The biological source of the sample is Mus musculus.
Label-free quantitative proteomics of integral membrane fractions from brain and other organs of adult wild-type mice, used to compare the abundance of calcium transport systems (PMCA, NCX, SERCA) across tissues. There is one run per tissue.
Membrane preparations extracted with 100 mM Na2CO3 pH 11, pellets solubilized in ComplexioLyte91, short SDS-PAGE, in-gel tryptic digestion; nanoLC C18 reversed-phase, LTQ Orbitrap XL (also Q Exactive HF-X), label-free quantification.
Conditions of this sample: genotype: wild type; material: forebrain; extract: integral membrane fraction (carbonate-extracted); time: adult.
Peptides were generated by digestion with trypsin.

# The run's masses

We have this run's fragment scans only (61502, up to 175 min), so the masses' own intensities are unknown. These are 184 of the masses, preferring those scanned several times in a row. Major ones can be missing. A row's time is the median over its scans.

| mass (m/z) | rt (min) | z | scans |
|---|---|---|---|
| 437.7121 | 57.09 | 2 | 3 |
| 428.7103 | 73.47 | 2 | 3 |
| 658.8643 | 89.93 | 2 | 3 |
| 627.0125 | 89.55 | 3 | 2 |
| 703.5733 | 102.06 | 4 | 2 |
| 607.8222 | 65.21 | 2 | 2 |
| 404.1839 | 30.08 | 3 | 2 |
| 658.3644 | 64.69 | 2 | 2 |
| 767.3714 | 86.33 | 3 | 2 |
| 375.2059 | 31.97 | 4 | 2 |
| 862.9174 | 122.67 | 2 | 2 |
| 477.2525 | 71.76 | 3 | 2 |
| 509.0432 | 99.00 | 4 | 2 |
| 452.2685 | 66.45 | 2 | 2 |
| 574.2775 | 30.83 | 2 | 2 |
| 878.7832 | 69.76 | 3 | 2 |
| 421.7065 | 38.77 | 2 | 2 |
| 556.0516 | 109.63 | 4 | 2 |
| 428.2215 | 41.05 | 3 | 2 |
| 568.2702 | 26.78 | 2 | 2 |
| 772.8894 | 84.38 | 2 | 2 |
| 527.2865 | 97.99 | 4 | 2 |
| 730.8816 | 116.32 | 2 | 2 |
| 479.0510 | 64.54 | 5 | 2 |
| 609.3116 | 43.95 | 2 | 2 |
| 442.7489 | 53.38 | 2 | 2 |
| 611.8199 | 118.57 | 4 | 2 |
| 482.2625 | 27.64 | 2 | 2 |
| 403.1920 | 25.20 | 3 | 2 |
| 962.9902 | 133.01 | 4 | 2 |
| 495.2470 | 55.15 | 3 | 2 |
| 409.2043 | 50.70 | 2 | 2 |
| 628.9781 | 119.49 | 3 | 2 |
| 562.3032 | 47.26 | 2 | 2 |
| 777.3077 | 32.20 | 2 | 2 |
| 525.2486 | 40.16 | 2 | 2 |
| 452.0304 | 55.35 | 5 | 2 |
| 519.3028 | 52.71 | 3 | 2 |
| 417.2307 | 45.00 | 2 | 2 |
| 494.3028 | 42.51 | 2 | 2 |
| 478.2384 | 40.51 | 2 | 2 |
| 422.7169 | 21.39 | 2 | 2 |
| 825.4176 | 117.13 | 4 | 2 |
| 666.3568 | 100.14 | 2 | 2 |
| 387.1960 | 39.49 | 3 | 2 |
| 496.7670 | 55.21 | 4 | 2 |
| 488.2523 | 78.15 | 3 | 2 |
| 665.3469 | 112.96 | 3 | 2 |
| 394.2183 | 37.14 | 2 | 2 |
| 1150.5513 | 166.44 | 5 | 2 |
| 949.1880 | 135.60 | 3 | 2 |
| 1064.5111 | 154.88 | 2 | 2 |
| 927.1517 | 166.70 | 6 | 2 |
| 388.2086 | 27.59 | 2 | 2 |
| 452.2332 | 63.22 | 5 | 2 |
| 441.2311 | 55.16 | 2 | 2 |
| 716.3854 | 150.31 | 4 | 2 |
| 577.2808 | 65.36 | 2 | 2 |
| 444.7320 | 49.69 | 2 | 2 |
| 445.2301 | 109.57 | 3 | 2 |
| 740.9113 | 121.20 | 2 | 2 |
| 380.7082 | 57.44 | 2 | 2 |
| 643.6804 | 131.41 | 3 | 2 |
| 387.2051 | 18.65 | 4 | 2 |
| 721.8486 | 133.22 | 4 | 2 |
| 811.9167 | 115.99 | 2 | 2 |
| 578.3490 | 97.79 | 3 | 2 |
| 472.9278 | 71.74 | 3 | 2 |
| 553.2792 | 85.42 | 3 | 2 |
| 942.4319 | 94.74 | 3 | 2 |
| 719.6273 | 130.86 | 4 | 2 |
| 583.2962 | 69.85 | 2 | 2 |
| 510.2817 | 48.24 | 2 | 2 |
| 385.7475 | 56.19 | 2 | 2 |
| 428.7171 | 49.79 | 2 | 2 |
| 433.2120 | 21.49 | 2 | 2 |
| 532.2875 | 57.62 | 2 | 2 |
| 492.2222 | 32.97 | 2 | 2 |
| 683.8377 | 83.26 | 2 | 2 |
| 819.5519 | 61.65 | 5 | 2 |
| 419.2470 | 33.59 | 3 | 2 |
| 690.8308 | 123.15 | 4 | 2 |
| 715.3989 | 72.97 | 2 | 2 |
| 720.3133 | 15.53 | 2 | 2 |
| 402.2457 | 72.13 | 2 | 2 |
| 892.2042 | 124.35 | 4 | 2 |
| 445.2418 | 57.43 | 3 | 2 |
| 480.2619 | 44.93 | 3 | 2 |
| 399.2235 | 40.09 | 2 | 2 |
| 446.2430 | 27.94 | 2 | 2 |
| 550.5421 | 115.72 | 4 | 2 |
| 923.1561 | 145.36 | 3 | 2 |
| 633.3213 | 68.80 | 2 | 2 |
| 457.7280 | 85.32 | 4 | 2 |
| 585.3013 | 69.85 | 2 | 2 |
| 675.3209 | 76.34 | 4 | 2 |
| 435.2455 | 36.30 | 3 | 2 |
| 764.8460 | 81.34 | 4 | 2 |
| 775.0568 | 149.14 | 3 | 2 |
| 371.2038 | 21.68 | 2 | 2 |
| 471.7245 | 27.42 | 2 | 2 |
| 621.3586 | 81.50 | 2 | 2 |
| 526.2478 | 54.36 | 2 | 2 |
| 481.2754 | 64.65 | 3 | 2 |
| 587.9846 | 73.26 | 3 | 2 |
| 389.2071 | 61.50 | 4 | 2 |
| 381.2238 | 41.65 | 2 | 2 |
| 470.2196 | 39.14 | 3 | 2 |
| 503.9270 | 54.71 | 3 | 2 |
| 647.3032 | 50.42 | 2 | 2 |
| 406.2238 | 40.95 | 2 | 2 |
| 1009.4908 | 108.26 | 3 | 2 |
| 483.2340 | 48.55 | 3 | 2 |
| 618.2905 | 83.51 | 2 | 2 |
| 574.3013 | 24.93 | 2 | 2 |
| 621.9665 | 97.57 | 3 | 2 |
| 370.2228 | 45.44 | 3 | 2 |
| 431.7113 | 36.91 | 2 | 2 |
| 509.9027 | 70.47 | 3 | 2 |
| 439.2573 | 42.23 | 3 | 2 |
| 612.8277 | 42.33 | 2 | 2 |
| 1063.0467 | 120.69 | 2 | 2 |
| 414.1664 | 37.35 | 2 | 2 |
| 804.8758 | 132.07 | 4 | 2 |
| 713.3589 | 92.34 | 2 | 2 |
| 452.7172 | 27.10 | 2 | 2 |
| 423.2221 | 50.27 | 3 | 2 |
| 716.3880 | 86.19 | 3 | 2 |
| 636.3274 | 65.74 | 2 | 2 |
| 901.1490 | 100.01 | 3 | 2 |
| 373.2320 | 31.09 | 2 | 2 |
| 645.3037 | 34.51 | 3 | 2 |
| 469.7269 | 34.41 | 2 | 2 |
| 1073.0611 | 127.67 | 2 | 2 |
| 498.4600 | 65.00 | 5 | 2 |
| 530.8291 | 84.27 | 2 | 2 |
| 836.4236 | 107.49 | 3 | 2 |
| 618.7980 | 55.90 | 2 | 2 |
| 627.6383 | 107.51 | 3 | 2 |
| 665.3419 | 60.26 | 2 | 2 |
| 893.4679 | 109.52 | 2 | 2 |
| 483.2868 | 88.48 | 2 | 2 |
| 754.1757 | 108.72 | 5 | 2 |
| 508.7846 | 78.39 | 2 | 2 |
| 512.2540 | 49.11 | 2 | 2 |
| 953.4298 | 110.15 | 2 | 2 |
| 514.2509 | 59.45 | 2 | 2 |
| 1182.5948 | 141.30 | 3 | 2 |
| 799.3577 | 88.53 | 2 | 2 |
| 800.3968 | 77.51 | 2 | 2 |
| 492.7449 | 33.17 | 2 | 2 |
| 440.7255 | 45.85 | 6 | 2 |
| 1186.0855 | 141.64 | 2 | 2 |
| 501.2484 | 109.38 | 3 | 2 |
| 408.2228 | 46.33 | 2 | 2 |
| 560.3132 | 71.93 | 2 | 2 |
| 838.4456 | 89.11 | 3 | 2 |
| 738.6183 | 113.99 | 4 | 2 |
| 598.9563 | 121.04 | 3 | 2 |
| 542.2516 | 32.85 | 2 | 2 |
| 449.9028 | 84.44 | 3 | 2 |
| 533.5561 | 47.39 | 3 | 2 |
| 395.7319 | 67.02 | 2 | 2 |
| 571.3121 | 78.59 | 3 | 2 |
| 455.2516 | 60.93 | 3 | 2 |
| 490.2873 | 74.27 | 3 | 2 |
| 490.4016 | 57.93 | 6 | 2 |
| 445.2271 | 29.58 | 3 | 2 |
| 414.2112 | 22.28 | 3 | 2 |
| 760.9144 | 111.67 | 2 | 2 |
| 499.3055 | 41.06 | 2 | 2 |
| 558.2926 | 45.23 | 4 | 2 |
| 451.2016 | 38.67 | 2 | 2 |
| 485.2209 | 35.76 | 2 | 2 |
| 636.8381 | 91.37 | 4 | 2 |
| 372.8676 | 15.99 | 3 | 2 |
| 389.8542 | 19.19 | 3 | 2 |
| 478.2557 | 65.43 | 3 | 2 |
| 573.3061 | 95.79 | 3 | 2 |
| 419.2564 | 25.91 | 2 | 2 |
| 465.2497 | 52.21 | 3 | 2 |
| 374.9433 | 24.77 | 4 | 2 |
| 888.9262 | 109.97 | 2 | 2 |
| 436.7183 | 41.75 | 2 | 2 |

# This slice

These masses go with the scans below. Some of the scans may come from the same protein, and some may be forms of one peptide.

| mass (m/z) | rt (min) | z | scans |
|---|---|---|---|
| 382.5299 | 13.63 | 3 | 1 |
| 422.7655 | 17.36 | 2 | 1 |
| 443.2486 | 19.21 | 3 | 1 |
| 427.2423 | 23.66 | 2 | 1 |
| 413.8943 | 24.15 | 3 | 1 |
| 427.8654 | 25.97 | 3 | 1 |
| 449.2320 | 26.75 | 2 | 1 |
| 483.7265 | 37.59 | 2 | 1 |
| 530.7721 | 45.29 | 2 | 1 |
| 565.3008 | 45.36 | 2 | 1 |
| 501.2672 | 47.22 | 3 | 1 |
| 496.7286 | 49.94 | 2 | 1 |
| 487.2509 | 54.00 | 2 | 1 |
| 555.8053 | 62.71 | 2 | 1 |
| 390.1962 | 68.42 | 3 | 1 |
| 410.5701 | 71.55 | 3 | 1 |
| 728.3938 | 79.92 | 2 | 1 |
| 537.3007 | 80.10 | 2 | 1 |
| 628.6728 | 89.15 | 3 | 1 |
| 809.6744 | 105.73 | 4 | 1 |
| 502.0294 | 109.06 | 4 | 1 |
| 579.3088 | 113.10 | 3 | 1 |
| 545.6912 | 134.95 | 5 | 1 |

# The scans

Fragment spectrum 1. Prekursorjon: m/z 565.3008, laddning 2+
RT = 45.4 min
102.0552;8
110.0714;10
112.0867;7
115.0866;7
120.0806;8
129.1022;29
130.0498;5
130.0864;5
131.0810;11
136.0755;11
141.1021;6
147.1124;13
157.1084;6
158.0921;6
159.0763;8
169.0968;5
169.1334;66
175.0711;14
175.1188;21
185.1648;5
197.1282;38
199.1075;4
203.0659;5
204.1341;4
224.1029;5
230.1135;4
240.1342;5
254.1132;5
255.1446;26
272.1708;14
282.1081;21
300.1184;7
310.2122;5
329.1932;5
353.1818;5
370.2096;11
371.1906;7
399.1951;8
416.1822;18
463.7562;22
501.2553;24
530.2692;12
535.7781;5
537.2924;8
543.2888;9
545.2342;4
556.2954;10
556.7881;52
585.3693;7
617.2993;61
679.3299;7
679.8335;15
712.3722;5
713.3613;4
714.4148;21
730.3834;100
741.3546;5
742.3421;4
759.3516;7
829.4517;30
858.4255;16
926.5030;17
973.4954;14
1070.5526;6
Sequence: RGSDELTVPR, probability 99%
Fragment ions: precursor-NH3++ 556.7881, y7 829.4517, y2-NH3 255.1446, y6 714.4148, y1 175.1188, b4 416.1822, b8 858.4255, y2 272.1708, y9 973.4954, precursor-H2O++ 556.2954, Imm-E 102.0552, b7 759.3516, y5 585.3693, Imm-R-NH3 112.0867, y1-H2O 157.1084, y1-NH3 158.0921, b7-H2O 741.3546, b5 545.2342, b7-NH3 742.3421
Looks chimeric with: DSPVLSNSGPR, charge 2, m/z 564.78; its peaks: b2 203.0659, b3 300.1184, y3 329.1932, y5 530.2692, y6 617.2993, y7 730.3834, y9 926.5030

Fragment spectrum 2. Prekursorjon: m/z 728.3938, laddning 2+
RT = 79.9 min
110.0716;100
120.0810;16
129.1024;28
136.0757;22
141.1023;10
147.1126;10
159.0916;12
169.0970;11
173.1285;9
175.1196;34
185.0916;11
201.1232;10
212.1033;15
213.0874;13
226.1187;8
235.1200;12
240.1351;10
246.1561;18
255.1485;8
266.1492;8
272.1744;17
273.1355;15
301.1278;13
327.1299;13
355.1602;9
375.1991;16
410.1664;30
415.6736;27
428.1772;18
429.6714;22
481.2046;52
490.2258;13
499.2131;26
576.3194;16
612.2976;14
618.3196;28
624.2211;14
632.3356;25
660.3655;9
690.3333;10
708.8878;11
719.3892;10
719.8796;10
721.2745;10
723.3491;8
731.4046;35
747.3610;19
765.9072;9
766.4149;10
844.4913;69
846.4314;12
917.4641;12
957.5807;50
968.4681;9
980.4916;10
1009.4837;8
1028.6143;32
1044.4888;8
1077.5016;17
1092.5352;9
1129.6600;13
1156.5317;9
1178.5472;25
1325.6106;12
Sequence: (fo)-SPNTAILIKDEAR, probability 85%
Fragment ions: y7 844.4913, b5-H2O 481.2046, y8 957.5807, y6 731.4046, y1 175.1196, y9 1028.6143, b4-H2O 410.1664, y5 618.3196, b5 499.2131, b12-H2O++ 632.3356, y2 246.1561, b4 428.1772, y3 375.1991, internal PN 212.1033, b6 612.2976, b3 327.1299, y10 1129.6600, b2 213.0874, y4 490.2258, a2 185.0916, precursor-H2O++ 719.3892, precursor-NH3++ 719.8796

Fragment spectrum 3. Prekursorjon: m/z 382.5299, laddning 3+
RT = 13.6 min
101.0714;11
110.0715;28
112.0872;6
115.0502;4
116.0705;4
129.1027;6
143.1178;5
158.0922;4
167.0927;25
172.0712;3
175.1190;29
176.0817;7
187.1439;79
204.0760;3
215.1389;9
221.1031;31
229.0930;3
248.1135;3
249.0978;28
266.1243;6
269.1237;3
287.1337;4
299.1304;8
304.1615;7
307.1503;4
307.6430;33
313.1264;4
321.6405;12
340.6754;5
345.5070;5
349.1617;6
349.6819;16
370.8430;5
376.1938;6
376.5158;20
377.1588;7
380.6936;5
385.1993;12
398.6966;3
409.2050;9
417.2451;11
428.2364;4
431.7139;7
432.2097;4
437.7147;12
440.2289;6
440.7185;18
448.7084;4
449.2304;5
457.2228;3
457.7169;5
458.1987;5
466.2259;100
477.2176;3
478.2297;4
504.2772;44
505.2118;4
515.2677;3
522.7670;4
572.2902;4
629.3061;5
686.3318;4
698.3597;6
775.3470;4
Sequence: TLGGGGGGGSGGRR, probability 90%
Fragment ions: y12++ 466.2259, a2 187.1439, y1 175.1190, y11++ 437.7147, b2 215.1389, y10++ 409.2050, Imm-R-NH3 112.0872, y12-NH3++ 457.7169, y7-NH3 629.3061, y9++ 380.6936, y1-NH3 158.0922, y4-NH3 428.2364, y6-NH3 572.2902, y13++ 522.7670, y8-NH3 686.3318, internal GGG 172.0712, y5-NH3 515.2677, y12-H2O++ 457.2228, internal GGGG 229.0930

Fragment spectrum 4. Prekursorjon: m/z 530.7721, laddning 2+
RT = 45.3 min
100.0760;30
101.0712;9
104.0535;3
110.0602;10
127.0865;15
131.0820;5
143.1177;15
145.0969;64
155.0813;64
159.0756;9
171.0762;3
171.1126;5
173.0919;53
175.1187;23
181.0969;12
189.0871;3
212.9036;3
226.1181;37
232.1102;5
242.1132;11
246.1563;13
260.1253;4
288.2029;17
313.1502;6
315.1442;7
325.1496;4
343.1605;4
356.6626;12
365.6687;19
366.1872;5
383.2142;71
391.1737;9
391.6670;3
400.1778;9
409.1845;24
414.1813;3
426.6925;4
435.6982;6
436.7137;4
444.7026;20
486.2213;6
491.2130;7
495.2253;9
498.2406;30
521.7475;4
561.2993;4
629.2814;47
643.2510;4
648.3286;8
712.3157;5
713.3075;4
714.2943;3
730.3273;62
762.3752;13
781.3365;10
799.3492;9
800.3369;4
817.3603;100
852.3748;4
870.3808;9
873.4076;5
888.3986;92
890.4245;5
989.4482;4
Sequence: GLQNSASDLR, probability 85%
Fragment ions: y1 175.1187, y2 288.2029, a2 143.1177, y7 762.3752, Imm-Q 101.0712, y6 648.3286, b2 171.1126, y8-NH3 873.4076, y8 890.4245, y5 561.2993, y8-H2O++ 436.7137

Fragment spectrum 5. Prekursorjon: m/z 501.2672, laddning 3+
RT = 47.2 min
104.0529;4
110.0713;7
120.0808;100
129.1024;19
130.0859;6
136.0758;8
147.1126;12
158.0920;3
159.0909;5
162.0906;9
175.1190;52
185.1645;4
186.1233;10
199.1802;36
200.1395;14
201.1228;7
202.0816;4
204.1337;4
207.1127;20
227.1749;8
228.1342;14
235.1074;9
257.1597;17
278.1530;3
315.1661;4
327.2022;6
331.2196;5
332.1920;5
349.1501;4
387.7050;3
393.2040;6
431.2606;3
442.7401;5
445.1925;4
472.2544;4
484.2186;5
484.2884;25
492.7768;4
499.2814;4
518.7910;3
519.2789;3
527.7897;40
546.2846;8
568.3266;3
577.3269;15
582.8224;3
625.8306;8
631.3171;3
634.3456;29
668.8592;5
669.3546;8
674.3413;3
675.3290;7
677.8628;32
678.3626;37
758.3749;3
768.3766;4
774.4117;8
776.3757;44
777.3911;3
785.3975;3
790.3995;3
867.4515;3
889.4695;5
Sequence: FSNVGLVHTSERR, probability 99%
Fragment ions: Imm-F 120.0808, y1 175.1190, y9++ 527.7897, y12++ 13C 678.3626, y12++ 677.8628, y11++ 634.3456, a2 207.1127, y10++ 577.3269, b2 235.1074, y11-NH3++ 625.8306, y12-NH3++ 669.3546, Imm-H 110.0713, y6++ 393.2040, y12-H2O++ 668.8592, y2 331.2196, y7++ 442.7401, internal SN 202.0816, b3 349.1501, y6-NH3 768.3766, y8++ 499.2814, y5-NH3 631.3171, y9-NH3++ 519.2789, y9-H2O++ 518.7910, y6 785.3975, y1-NH3 158.0920

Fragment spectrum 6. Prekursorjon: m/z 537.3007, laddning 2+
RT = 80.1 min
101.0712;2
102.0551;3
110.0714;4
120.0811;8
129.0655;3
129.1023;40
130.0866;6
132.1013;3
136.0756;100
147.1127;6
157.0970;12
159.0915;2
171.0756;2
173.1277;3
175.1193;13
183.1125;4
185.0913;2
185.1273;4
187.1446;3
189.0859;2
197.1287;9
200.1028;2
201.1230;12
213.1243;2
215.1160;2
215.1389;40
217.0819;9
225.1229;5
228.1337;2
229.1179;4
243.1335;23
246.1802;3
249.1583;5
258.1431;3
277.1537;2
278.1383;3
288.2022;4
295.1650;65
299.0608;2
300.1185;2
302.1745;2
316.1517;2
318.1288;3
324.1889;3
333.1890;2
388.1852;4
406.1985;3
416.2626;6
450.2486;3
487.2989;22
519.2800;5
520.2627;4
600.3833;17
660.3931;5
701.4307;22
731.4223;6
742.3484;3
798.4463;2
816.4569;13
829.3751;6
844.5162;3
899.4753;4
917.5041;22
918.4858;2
Sequence: GVTDTLAQIR, probability 99%
Fragment ions: a2 129.1023, y8 917.5041, y4 487.2989, y6 701.4307, y5 600.3833, y7 816.4569, y1 175.1193, b2 157.0970, y3 416.2626, b9 899.4753, y2 288.2022, b3 258.1431, y8-H2O++ 450.2486, internal TDT 318.1288, internal VTD 316.1517, Imm-Q 101.0712, internal TDT-H2O 300.1185, y7-H2O 798.4463

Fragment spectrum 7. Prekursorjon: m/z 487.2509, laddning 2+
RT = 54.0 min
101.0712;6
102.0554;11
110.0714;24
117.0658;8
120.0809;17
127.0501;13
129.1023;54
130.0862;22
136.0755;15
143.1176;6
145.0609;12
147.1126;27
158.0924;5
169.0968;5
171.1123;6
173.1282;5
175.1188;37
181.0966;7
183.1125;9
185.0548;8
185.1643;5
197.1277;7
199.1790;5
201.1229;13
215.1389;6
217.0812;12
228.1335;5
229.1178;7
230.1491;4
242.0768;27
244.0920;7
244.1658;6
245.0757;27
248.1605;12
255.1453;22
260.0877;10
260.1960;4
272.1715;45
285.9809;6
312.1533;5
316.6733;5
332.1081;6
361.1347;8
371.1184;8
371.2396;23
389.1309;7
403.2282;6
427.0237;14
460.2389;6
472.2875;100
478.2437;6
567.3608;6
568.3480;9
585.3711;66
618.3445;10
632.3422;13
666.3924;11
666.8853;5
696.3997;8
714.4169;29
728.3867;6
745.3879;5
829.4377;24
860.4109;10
Relative to scan 1, the neutral mass is about 156.10 Da lighter. The peaks in common include scan 1's y1, y2, y5, y6 and y7. Moved by the same mass: that scan's b4 to 260.0877 (b3 here), b5 to 389.1309 (b4 here).
Sequence: GSDELTVPR, probability 99%
Fragment ions: y4 472.2875, y5 585.3711, y2 272.1715, y1 175.1188, y6 714.4169, b3-H2O 242.0768, internal DE 245.0757, y7 829.4377, y3 371.2396, y2-NH3 255.1453, b2-H2O 127.0501, internal TV 201.1229, b2 145.0609, internal DE-CO 217.0812, Imm-E 102.0554, b3 260.0877, y5-NH3 568.3480, internal TV-H2O 183.1125, a2 117.0658, b4-H2O 371.1184, y6-H2O 696.3997, a4 361.1347, internal VP 197.1277, b4 389.1309, internal SDE 332.1081, internal LT 215.1389, y5-H2O 567.3608, precursor-H2O++ 478.2437, internal TV-CO 173.1282, y4-NH3++ 228.1335, y1-NH3 158.0924

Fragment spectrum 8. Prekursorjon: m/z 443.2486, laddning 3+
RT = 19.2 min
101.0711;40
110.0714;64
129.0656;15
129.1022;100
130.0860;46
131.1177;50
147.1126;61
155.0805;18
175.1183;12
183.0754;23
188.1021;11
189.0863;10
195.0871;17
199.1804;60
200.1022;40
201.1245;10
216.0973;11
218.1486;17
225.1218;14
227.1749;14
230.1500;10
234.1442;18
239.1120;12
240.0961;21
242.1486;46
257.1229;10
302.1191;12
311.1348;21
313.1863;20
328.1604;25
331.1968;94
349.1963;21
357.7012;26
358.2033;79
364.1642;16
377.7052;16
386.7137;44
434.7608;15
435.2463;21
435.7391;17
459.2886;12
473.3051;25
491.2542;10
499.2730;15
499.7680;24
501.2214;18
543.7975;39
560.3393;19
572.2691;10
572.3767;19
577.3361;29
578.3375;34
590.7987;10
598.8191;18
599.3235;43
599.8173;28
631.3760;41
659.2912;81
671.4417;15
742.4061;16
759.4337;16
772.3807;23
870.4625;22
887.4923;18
Sequence: IQAQQQATKPSK, probability 99%
Fragment ions: y1-H2O 129.1022, y3 331.1968, y1 147.1126, y1-NH3 130.0860, b2 242.1486, y6 631.3760, Imm-Q 101.0711, y10++ 543.7975, internal QAQ 328.1604, y9-NH3++ 499.7680, y8-NH3 870.4625, y8-H2O++ 435.2463, b3 313.1863, y5 560.3393, y8 887.4923, y11-H2O++ 598.8191, y2 234.1442, y8-NH3++ 435.7391, y7 759.4337, y7-NH3 742.4061, b9++ 499.2730, b2-NH3 225.1218, y4 459.2886, y4++ 230.1500
Looks chimeric with: IISAHGC(cam)K, charge 2, m/z 443.23; its peaks: b2 227.1749, y3 364.1642, y4 501.2214, y6 659.2912, y7 772.3807

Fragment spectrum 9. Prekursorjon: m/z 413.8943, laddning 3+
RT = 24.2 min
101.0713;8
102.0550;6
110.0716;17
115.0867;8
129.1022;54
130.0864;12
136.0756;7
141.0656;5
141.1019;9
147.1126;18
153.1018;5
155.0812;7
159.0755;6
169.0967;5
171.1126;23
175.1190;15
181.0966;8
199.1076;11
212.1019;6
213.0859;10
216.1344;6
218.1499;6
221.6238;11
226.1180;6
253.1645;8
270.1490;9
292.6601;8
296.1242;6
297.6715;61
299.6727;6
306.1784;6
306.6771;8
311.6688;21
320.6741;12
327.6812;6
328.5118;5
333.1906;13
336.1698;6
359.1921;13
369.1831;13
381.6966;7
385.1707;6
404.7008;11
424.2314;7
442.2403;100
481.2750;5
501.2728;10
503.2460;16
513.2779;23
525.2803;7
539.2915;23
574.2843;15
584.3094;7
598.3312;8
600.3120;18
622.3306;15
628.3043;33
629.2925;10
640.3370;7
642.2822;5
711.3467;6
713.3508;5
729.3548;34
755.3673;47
Sequence: LKAAQGPAGSPDK, probability 90%
Fragment ions: y1-H2O 129.1022, y1 147.1126, y5 503.2460, y6 574.2843, y3 359.1921, y1-NH3 130.0864, Imm-Q 101.0713, y7++ 336.1698

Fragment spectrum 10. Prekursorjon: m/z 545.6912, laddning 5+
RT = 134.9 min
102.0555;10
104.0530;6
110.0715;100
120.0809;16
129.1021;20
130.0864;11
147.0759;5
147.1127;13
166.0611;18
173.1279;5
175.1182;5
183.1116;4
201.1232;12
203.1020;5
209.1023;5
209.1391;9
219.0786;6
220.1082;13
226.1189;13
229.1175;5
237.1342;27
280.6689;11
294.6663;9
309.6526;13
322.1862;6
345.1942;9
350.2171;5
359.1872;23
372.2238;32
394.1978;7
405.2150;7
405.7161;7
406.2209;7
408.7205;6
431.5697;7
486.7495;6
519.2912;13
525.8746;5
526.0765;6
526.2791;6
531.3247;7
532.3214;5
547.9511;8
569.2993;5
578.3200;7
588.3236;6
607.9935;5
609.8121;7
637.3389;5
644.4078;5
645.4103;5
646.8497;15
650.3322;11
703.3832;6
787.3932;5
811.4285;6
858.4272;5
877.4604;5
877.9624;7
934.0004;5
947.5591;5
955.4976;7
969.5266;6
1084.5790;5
Sequence: VHITHEVSSLDTLHALIAHMFPQK, probability 99%
Fragment ions: Imm-H 110.0715, y3 372.2238, b2 237.1342, b6++ 359.1872, y1-H2O 129.1021, Imm-F 120.0809, y11++ 646.8497, y1 147.1127, y4 519.2912, internal PQ 226.1189, internal SL 201.1232, y1-NH3 130.0864, y5 650.3322, Imm-E 102.0555, b5++ 294.6663, a2 209.1391, y10++ 578.3200, y11+++ 431.5697, b11++ 609.8121, b16++ 13C 877.9624, y6++ 394.1978, internal LHA 322.1862, b7++ 408.7205, Imm-M 104.0530, b9-H2O++ 486.7495, b5 588.3236, y14++ 811.4285, y23^5 13C2 526.2791, y23^5 13C 526.0765, b18++ 969.5266, y6 787.3932, b16++ 877.4604, y23^5 525.8746, internal HA 209.1023, y7 858.4272, y16+++ 607.9935, b17++ 934.0004, internal EV 229.1175, b3 350.2171, internal SL-CO 173.1279, internal SL-H2O 183.1116

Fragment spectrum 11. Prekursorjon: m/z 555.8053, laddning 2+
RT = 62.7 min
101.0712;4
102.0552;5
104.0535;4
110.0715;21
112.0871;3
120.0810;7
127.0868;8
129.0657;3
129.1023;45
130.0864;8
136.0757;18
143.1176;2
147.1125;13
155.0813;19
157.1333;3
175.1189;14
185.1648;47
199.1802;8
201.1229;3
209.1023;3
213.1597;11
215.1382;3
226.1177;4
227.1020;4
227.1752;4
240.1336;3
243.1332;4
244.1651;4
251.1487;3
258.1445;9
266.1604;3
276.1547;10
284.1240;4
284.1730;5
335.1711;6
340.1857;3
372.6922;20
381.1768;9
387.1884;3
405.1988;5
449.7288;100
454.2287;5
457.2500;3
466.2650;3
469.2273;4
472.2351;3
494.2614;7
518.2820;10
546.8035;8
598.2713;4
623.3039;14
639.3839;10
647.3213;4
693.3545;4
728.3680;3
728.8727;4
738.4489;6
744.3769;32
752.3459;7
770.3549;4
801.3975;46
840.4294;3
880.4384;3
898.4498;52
Sequence: LVPGPELEEK, probability 99%
Fragment ions: y8++ 449.7288, y8 898.4498, a2 185.1648, y7 801.3975, y1-H2O 129.1023, y6 744.3769, y6++ 372.6922, internal PG 155.0813, internal PGPELE 623.3039, y1 147.1125, b2 213.1597, y2 276.1547, y4 518.2820, internal PGPE 381.1768, y2-H2O 258.1445, y1-NH3 130.0864, internal PG-CO 127.0868, precursor-H2O++ 546.8035, internal PGPEL 494.2614, Imm-E 102.0552, y3 405.1988, y5 647.3213, internal PELE 469.2273, internal PE 227.1020, internal EL 243.1332, internal PELEE 598.2713, internal GPE 284.1240, internal EL-CO 215.1382, y3-H2O 387.1884, internal PEL 340.1857, y8-H2O 880.4384

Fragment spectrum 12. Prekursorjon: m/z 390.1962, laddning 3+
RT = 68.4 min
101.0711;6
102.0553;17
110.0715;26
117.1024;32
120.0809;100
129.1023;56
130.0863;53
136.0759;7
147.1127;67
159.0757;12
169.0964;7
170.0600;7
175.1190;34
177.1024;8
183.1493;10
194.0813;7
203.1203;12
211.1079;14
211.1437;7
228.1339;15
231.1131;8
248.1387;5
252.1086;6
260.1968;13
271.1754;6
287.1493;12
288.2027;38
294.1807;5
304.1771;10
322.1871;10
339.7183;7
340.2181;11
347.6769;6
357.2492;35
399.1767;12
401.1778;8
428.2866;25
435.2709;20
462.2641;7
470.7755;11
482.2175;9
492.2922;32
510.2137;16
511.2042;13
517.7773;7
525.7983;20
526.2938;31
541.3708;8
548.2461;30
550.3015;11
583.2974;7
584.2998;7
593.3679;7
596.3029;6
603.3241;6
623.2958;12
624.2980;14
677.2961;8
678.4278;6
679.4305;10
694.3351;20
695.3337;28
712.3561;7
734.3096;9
Sequence: FREDEGFLR, probability 99%
Fragment ions: Imm-F 120.0809, y2 288.2027, y1 175.1190, y4 492.2922, b4 548.2461, y3 435.2709, Imm-E 102.0553, b2-NH3 287.1493, b2 304.1771, b6 734.3096, internal RED 401.1778, y5-H2O 603.3241, y2-NH3 271.1754
Looks chimeric with: VQFNHIAPLK, charge 3, m/z 389.56; its peaks: y1 147.1127, b2 228.1339, y2 260.1968, y3 357.2492, y4 428.2866, y5 541.3708, y6 678.4278

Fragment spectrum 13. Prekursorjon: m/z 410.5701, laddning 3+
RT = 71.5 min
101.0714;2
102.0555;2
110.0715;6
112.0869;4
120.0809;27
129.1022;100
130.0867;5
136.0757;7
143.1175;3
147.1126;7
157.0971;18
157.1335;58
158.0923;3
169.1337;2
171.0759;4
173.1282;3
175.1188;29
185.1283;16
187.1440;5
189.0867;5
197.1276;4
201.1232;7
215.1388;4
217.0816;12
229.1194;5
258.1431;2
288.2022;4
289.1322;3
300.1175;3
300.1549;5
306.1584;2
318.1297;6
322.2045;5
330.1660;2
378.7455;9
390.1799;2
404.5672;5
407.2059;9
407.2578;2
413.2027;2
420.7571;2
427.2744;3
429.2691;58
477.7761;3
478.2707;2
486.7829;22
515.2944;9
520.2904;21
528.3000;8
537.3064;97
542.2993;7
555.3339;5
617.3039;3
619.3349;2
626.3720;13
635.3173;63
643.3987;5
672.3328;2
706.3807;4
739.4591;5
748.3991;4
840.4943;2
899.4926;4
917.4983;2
Compared with scan 6, the neutral mass is about 156.10 Da heavier. Shared peaks include scan 6's b2, b3 and y1. Shifted by that mass: that scan's y4 to 643.3987 (y5 here).
Sequence: GVTDTLAQIRR, probability 99%
Fragment ions: a2 129.1022, y9++ 537.3064, internal LA-CO 157.1335, y7++ 429.2691, y1 175.1188, y8++ 486.7829, b2 157.0971, internal LA 185.1283, y5-NH3 626.3720, internal TD 217.0816, y6++ 378.7455, b10++ 528.3000, internal VT 201.1232, internal TDT 318.1297, internal TL-CO 187.1440, precursor-H2O+++ 404.5672, internal TD-CO 189.0867, y6-NH3 739.4591, y5++ 322.2045, y4-NH3 555.3339, y5 643.3987, Imm-R-NH3 112.0869, internal TL-H2O 197.1276, internal TL 215.1388, y1-NH3 158.0923, internal TDT-H2O 300.1175, y8-H2O++ 477.7761, y3-NH3 427.2744, internal VT-CO 173.1282, Imm-Q 101.0714, y8-NH3++ 478.2707, b3 258.1431, internal DTL 330.1660, y7-NH3++ 420.7571

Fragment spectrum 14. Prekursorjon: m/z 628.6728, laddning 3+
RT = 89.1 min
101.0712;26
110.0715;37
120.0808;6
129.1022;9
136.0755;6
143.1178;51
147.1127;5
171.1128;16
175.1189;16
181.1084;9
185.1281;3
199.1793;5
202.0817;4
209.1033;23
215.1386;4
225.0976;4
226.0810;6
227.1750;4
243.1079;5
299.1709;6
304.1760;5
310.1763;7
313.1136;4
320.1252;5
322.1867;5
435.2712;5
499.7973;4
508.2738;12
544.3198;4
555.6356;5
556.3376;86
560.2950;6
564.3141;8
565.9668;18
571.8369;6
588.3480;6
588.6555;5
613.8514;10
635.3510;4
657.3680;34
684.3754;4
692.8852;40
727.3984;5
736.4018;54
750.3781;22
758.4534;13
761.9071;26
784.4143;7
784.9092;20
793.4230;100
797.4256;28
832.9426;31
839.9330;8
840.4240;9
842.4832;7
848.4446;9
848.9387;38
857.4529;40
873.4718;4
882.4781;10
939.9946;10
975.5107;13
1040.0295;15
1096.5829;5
Sequence: GLQNSASDLRGQLQQLR, probability 99%
Fragment ions: y14++ 793.4230, y9++ 556.3376, y13++ 736.4018, a2 143.1178, y12++ 692.8852, y15++ 857.4529, y15-NH3++ 848.9387, y11++ 657.3680, Imm-Q 101.0712, y14-NH3++ 784.9092, b2 171.1128, y1 175.1189, y10++ 613.8514, y15-H2O++ 848.4446, y7 842.4832, y14-H2O++ 784.4143, b3 299.1709, y13-H2O++ 727.3984, internal QN 243.1079, y8++ 499.7973, internal NS 202.0817, y4 544.3198, y12-NH3++ 684.3754
Looks chimeric with: HALLEADVAAHQDRIDGITIQAR, charge 4, m/z 629.09; its peaks: b2 209.1033, b3 322.1867, b4 435.2712, b5 564.3141, y5 588.3480, b6 635.3510, b7 750.3781, y7 758.4534

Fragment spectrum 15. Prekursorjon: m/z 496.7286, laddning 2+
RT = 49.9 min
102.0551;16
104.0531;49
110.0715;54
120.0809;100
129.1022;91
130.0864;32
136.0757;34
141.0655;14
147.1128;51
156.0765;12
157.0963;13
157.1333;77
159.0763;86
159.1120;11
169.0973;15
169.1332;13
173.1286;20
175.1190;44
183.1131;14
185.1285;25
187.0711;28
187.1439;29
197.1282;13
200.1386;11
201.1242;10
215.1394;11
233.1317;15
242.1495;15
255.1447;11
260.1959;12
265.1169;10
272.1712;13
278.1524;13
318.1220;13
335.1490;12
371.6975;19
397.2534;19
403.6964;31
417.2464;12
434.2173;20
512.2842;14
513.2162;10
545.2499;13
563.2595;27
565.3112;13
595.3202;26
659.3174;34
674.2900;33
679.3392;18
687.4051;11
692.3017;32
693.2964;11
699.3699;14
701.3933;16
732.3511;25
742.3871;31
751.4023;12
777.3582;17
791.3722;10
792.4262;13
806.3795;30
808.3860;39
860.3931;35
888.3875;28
Sequence: DAFM(ox)DHLK, probability 99%
Fragment ions: Imm-F 120.0809, y1-H2O 129.1022, a2 159.0763, Imm-H 110.0715, y1 147.1128, Imm-M 104.0531, y7-NH3 860.3931, y5 659.3174, y1-NH3 130.0864, y6-CH4SO 742.3871, y6++ 403.6964, y6 806.3795, b2 187.0711, y5-CH4SO 595.3202, y6-CH4SO++ 371.6975, y3 397.2534, y4 512.2842, y2 260.1959

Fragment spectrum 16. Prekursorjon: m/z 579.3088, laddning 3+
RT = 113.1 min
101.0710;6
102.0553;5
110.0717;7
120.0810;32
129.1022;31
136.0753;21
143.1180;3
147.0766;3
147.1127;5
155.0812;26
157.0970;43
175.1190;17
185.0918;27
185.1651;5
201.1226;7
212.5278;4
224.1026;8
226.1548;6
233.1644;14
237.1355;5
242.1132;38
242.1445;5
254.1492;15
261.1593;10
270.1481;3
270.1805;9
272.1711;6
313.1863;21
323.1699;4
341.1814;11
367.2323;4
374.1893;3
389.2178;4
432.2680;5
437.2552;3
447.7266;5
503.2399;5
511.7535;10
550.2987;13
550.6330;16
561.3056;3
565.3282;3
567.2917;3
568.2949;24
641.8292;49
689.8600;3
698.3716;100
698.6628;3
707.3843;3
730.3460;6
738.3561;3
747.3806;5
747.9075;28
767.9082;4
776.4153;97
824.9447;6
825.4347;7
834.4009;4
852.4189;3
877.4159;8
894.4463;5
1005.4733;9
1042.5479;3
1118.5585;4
Sequence: SPGVLFLQFGEETRR, probability 99%
Fragment ions: y11++ 698.3716, y13++ 776.4153, y10++ 641.8292, a2 157.0970, b3 242.1132, Imm-F 120.0810, y12++ 747.9075, b2 185.0918, internal PG 155.0812, y9++ 568.2949, a4 313.1863, y1 175.1190, y14+++ 13C 550.6330, internal PGV 254.1492, internal LF-CO 233.1644, y14+++ 550.2987, b4 341.1814, internal LF 261.1593, y8++ 511.7535, internal GVL 270.1805, y8-NH3 1005.4733, b3-H2O 224.1026, y7-NH3 877.4159, y14++ 824.9447, y6-NH3 730.3460, Imm-Q 101.0710, y8-NH3++ 503.2399, y7++ 447.7266, y3 432.2680, y6 747.3806, Imm-E 102.0553, y7 894.4463, b4-H2O 323.1699, internal FLQ 389.2178, y9-NH3 1118.5585, internal PGVL 367.2323, y13-NH3++ 767.9082, y11-NH3++ 689.8600, y6++ 374.1893, y4 561.3056

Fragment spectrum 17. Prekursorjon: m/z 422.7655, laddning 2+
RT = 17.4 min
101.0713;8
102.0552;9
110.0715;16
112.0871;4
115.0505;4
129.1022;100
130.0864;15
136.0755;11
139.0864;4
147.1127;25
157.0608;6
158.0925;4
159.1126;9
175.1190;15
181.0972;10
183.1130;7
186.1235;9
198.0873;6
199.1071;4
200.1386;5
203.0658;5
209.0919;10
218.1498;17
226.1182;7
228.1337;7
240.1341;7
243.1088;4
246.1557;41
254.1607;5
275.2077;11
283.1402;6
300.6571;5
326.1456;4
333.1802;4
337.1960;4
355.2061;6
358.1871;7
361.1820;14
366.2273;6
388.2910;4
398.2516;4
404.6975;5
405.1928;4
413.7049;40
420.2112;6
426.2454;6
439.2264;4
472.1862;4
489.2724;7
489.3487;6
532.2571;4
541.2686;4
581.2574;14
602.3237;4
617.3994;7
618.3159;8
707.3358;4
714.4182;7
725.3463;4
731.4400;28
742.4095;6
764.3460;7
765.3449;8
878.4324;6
Sequence: INQTIKK, probability 99%
Fragment ions: y1-H2O 129.1022, y6 731.4400, y1 147.1127, y1-NH3 130.0864, y2 275.2077, Imm-Q 101.0713, y5 617.3994, y6-NH3 714.4182, b2 228.1337, y6++ 366.2273, a2 200.1386, b4-H2O 439.2264, y3 388.2910

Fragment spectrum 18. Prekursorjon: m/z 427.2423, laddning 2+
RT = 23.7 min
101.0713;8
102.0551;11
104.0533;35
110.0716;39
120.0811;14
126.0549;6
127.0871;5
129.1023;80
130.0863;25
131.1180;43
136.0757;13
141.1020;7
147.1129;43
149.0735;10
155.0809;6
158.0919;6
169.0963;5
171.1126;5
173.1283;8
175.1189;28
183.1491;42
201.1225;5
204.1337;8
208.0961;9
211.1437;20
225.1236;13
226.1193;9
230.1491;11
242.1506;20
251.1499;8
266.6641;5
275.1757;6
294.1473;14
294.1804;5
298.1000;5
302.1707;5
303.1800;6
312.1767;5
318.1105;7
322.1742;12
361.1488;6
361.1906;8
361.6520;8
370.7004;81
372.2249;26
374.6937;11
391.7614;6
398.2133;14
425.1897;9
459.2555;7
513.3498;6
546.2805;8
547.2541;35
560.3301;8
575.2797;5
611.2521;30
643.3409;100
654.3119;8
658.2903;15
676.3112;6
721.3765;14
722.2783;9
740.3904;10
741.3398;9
Sequence: LPPSSPQK, probability 99%
Fragment ions: y6 643.3409, y7++ 370.7004, y1-H2O 129.1023, y1 147.1129, a2 183.1491, y3 372.2249, y1-NH3 130.0863, b2 211.1437, y6++ 322.1742, y7 740.3904, Imm-Q 101.0713, y4 459.2555

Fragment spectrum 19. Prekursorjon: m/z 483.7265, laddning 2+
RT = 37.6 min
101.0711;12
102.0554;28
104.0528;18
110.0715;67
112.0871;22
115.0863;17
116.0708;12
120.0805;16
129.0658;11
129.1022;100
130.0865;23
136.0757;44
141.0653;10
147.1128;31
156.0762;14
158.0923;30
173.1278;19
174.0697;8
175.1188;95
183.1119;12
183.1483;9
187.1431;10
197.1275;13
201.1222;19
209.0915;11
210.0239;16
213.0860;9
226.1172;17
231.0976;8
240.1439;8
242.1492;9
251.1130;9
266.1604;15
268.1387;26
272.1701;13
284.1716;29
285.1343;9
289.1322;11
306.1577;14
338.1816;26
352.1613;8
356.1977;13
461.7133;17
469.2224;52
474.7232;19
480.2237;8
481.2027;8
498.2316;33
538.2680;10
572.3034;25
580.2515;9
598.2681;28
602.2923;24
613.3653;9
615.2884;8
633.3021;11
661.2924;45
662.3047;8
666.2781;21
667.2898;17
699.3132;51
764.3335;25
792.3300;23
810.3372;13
Sequence: (pyro)-QRTEYMR, probability 99%
Fragment ions: y1 175.1188, y3 469.2224, y5 699.3132, b5 661.2924, Imm-Y 136.0757, b4 498.2316, y1-NH3 158.0923, y4 598.2681, Imm-E 102.0554, b2 268.1387, a6 764.3335, b6 792.3300, Imm-R-NH3 112.0871, precursor-H2O++ 474.7232, Imm-M 104.0528, y2 306.1577, Imm-Q 101.0711, y2-NH3 289.1322, a5 633.3021, b2-NH3 251.1130, y4-H2O 580.2515, b4-NH3 481.2027, a2 240.1439, b4-H2O 480.2237, b3-NH3 352.1613

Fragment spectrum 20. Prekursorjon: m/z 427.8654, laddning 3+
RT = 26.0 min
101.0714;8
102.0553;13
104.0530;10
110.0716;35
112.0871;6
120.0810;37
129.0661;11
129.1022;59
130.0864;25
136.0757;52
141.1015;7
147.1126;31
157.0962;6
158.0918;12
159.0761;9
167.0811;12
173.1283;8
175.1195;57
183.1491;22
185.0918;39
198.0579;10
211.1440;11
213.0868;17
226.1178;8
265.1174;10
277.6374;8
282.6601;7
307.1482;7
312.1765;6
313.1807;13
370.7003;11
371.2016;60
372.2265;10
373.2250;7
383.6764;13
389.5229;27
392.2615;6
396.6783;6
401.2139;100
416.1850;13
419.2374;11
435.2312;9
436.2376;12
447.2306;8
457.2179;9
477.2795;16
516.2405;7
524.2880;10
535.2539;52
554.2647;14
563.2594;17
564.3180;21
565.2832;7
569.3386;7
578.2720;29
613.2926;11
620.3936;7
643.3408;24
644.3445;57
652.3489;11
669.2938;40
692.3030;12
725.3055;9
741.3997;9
Sequence: DPGGRGEPDPER, probability 90%
Fragment ions: y3 401.2139, y1 175.1195, y10++ 535.2539, b7 669.2938, a2 185.0918, y11+++ 389.5229, b2 213.0868, internal PGGRGE 554.2647, Imm-E 102.0553, b8++ 383.6764, y1-NH3 158.0918, y5 613.2926, y6-NH3 725.3055, y5++ 307.1482, y4 516.2405, Imm-R-NH3 112.0871

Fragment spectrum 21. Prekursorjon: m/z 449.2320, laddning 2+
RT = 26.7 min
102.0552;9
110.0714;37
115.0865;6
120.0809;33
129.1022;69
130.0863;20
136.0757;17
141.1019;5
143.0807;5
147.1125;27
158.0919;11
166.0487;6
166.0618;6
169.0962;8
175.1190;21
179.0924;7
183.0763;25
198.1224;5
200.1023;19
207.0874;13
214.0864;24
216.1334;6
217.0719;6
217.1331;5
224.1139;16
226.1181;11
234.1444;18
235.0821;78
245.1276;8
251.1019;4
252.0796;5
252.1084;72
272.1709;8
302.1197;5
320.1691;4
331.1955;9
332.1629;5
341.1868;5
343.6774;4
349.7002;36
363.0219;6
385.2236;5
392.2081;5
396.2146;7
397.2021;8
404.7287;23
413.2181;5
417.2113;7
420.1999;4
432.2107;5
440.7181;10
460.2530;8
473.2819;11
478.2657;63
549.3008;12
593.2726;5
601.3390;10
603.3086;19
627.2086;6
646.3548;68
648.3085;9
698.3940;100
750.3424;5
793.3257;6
Sequence: NHPAPFSK, probability 99%
Fragment ions: b2-NH3 235.0821, b2 252.1084, y1-H2O 129.1022, y6 646.3548, y4 478.2657, Imm-H 110.0714, Imm-F 120.0809, y1 147.1125, y1-NH3 130.0863, y2 234.1444, a2 224.1139, y5 549.3008, precursor-NH3++ 440.7181, internal PA 169.0962, y4-H2O 460.2530, internal PF 245.1276, y2-H2O 216.1334, internal PAPF 413.2181, y7++ 392.2081, internal PF-CO 217.1331, internal PA-CO 141.1019, b4 420.1999

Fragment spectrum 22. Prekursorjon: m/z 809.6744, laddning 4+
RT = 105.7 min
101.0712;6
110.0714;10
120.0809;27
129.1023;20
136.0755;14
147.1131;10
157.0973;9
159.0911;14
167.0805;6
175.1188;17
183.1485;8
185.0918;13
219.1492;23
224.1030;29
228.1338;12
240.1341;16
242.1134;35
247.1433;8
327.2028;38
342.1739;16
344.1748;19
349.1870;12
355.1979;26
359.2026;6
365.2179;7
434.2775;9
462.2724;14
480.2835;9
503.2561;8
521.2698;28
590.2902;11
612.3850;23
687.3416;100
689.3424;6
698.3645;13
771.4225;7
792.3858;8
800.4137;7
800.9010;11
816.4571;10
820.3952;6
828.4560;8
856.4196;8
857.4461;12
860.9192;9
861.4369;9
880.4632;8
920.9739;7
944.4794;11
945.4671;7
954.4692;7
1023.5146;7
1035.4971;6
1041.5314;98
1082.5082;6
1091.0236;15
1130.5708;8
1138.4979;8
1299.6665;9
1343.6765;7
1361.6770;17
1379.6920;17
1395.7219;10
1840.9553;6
Sequence: LNNLSPASHLASSSPPPGLPSGLPSGLPSGSPSR, probability 90%
Fragment ions: y7 687.3416, y11 1041.5314, internal PSG 242.1134, internal PSG-H2O 224.1030, y11++ 521.2698, internal GLPS 355.1979, y7++ 344.1748, y1 175.1188, b14-H2O 1361.6770, b14 1379.6920, b3 342.1739, internal PPPGL 462.2724, y15++ 698.3645, internal SP 185.0918, y9 857.4461, internal PPPG 349.1870, b2 228.1338, y6 590.2902, y10 944.4794, Imm-H 110.0714, y15 1395.7219, internal SP-CO 157.0973, y19++ 880.4632, y5 503.2561, y11-H2O 1023.5146, internal PPGL 365.2179, b19++ 920.9739, internal SP-H2O 167.0805, b19 1840.9553, y3 359.2026

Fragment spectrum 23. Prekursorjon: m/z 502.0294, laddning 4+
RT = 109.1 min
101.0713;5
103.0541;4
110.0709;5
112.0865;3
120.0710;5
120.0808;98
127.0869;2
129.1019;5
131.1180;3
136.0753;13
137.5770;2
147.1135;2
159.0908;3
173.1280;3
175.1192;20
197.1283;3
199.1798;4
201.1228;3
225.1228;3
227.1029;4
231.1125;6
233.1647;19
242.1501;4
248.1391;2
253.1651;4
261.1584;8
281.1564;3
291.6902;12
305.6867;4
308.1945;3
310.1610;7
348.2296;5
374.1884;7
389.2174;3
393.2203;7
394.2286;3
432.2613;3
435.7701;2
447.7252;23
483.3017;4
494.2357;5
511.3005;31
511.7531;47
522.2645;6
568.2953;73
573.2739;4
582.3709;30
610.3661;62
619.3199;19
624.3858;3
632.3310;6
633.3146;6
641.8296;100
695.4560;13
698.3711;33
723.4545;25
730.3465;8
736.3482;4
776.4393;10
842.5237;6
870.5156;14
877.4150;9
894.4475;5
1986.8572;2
Relative to scan 16, the neutral mass is about 269.18 Da heavier. Shared peaks include scan 16's y3, y6++, y7, y7++, y8++, y9++, y10++ and y11++. Shifted by that mass: scan 16's b3 to 511.3005 (b5 here), b4 to 610.3661 (b6 here).
Sequence: LRSPGVLFLQFGEETRR, probability 99%
Fragment ions: y10++ 641.8296, Imm-F 120.0808, y9++ 568.2953, b6 610.3661, y8++ 511.7531, y11++ 698.3711, b5 511.3005, a6 582.3709, b7 723.4545, y7++ 447.7252, y1 175.1192, internal LF-CO 233.1647, b8 870.5156, a7 695.4560, y7-NH3 877.4150, y6-NH3 730.3465, internal LF 261.1584, y6++ 374.1884, a8 842.5237, y10-NH3++ 633.3146, y7 894.4475, Imm-Q 101.0713, internal LQ 242.1501, b6++ 305.6867, b9-H2O++ 483.3017, b2-NH3 253.1651, Imm-R-NH3 112.0865, y3 432.2613, internal FLQ 389.2174, y4++ 281.1564, b2-NH3++ 127.0869, b8++ 435.7701

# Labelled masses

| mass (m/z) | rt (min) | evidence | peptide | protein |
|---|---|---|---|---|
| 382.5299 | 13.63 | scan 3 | TLGGGGGGGSGGRR | Srcin1 |
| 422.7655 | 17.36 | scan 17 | INQTIKK | Hspa4l |
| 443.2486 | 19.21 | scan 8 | IQAQQQATKPSK | Srcin1 |
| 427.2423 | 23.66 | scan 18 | LPPSSPQK | Srcin1 |
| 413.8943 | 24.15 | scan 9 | LKAAQGPAGSPDK | Srcin1 |
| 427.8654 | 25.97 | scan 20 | DPGGRGEPDPER | Srcin1 |
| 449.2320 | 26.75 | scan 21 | NHPAPFSK | Hspa4l |
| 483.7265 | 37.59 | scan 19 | (pyro)-QRTEYMR | Srcin1 |
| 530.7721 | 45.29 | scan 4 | GLQNSASDLR | Srcin1 |
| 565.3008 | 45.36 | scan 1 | RGSDELTVPR | Srcin1 |
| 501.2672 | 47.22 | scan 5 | FSNVGLVHTSERR | Srcin1 |
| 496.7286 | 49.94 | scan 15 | DAFM(ox)DHLK | Srcin1 |
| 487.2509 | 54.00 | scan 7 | GSDELTVPR | Srcin1 |
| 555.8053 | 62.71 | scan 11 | LVPGPELEEK | a variant or close relative of Srcin1 |
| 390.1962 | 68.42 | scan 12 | FREDEGFLR | Kcna3 |
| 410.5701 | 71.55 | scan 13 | GVTDTLAQIRR | Srcin1 |
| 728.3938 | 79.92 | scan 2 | (fo)-SPNTAILIKDEAR | Srcin1 |
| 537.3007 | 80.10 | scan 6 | GVTDTLAQIR | Srcin1 |
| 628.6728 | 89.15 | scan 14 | GLQNSASDLRGQLQQLR | Srcin1 |
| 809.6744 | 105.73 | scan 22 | LNNLSPASHLASSSPPPGLPSGLPSGLPSGSPSR | Srcin1 |
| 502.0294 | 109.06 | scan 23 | LRSPGVLFLQFGEETRR | Srcin1 |
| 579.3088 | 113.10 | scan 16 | SPGVLFLQFGEETRR | Srcin1 |
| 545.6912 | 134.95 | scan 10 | VHITHEVSSLDTLHALIAHMFPQK | Srcin1 |

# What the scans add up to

- Scans 1, 2, 3, 4, 5, 6, 7, 8, 9, 10, 11, 13, 14, 15, 16, 18, 19, 20, 22 and 23: 20 peptides of SRC kinase signaling inhibitor 1 (Srcin1, Q9QWI6) or of its close relatives.
- Scans 17 and 21: 2 peptides of Heat shock 70 kDa protein 4L (Hspa4l, P48722). These scans cover residues 423-430 and 568-574 of its 838 residues.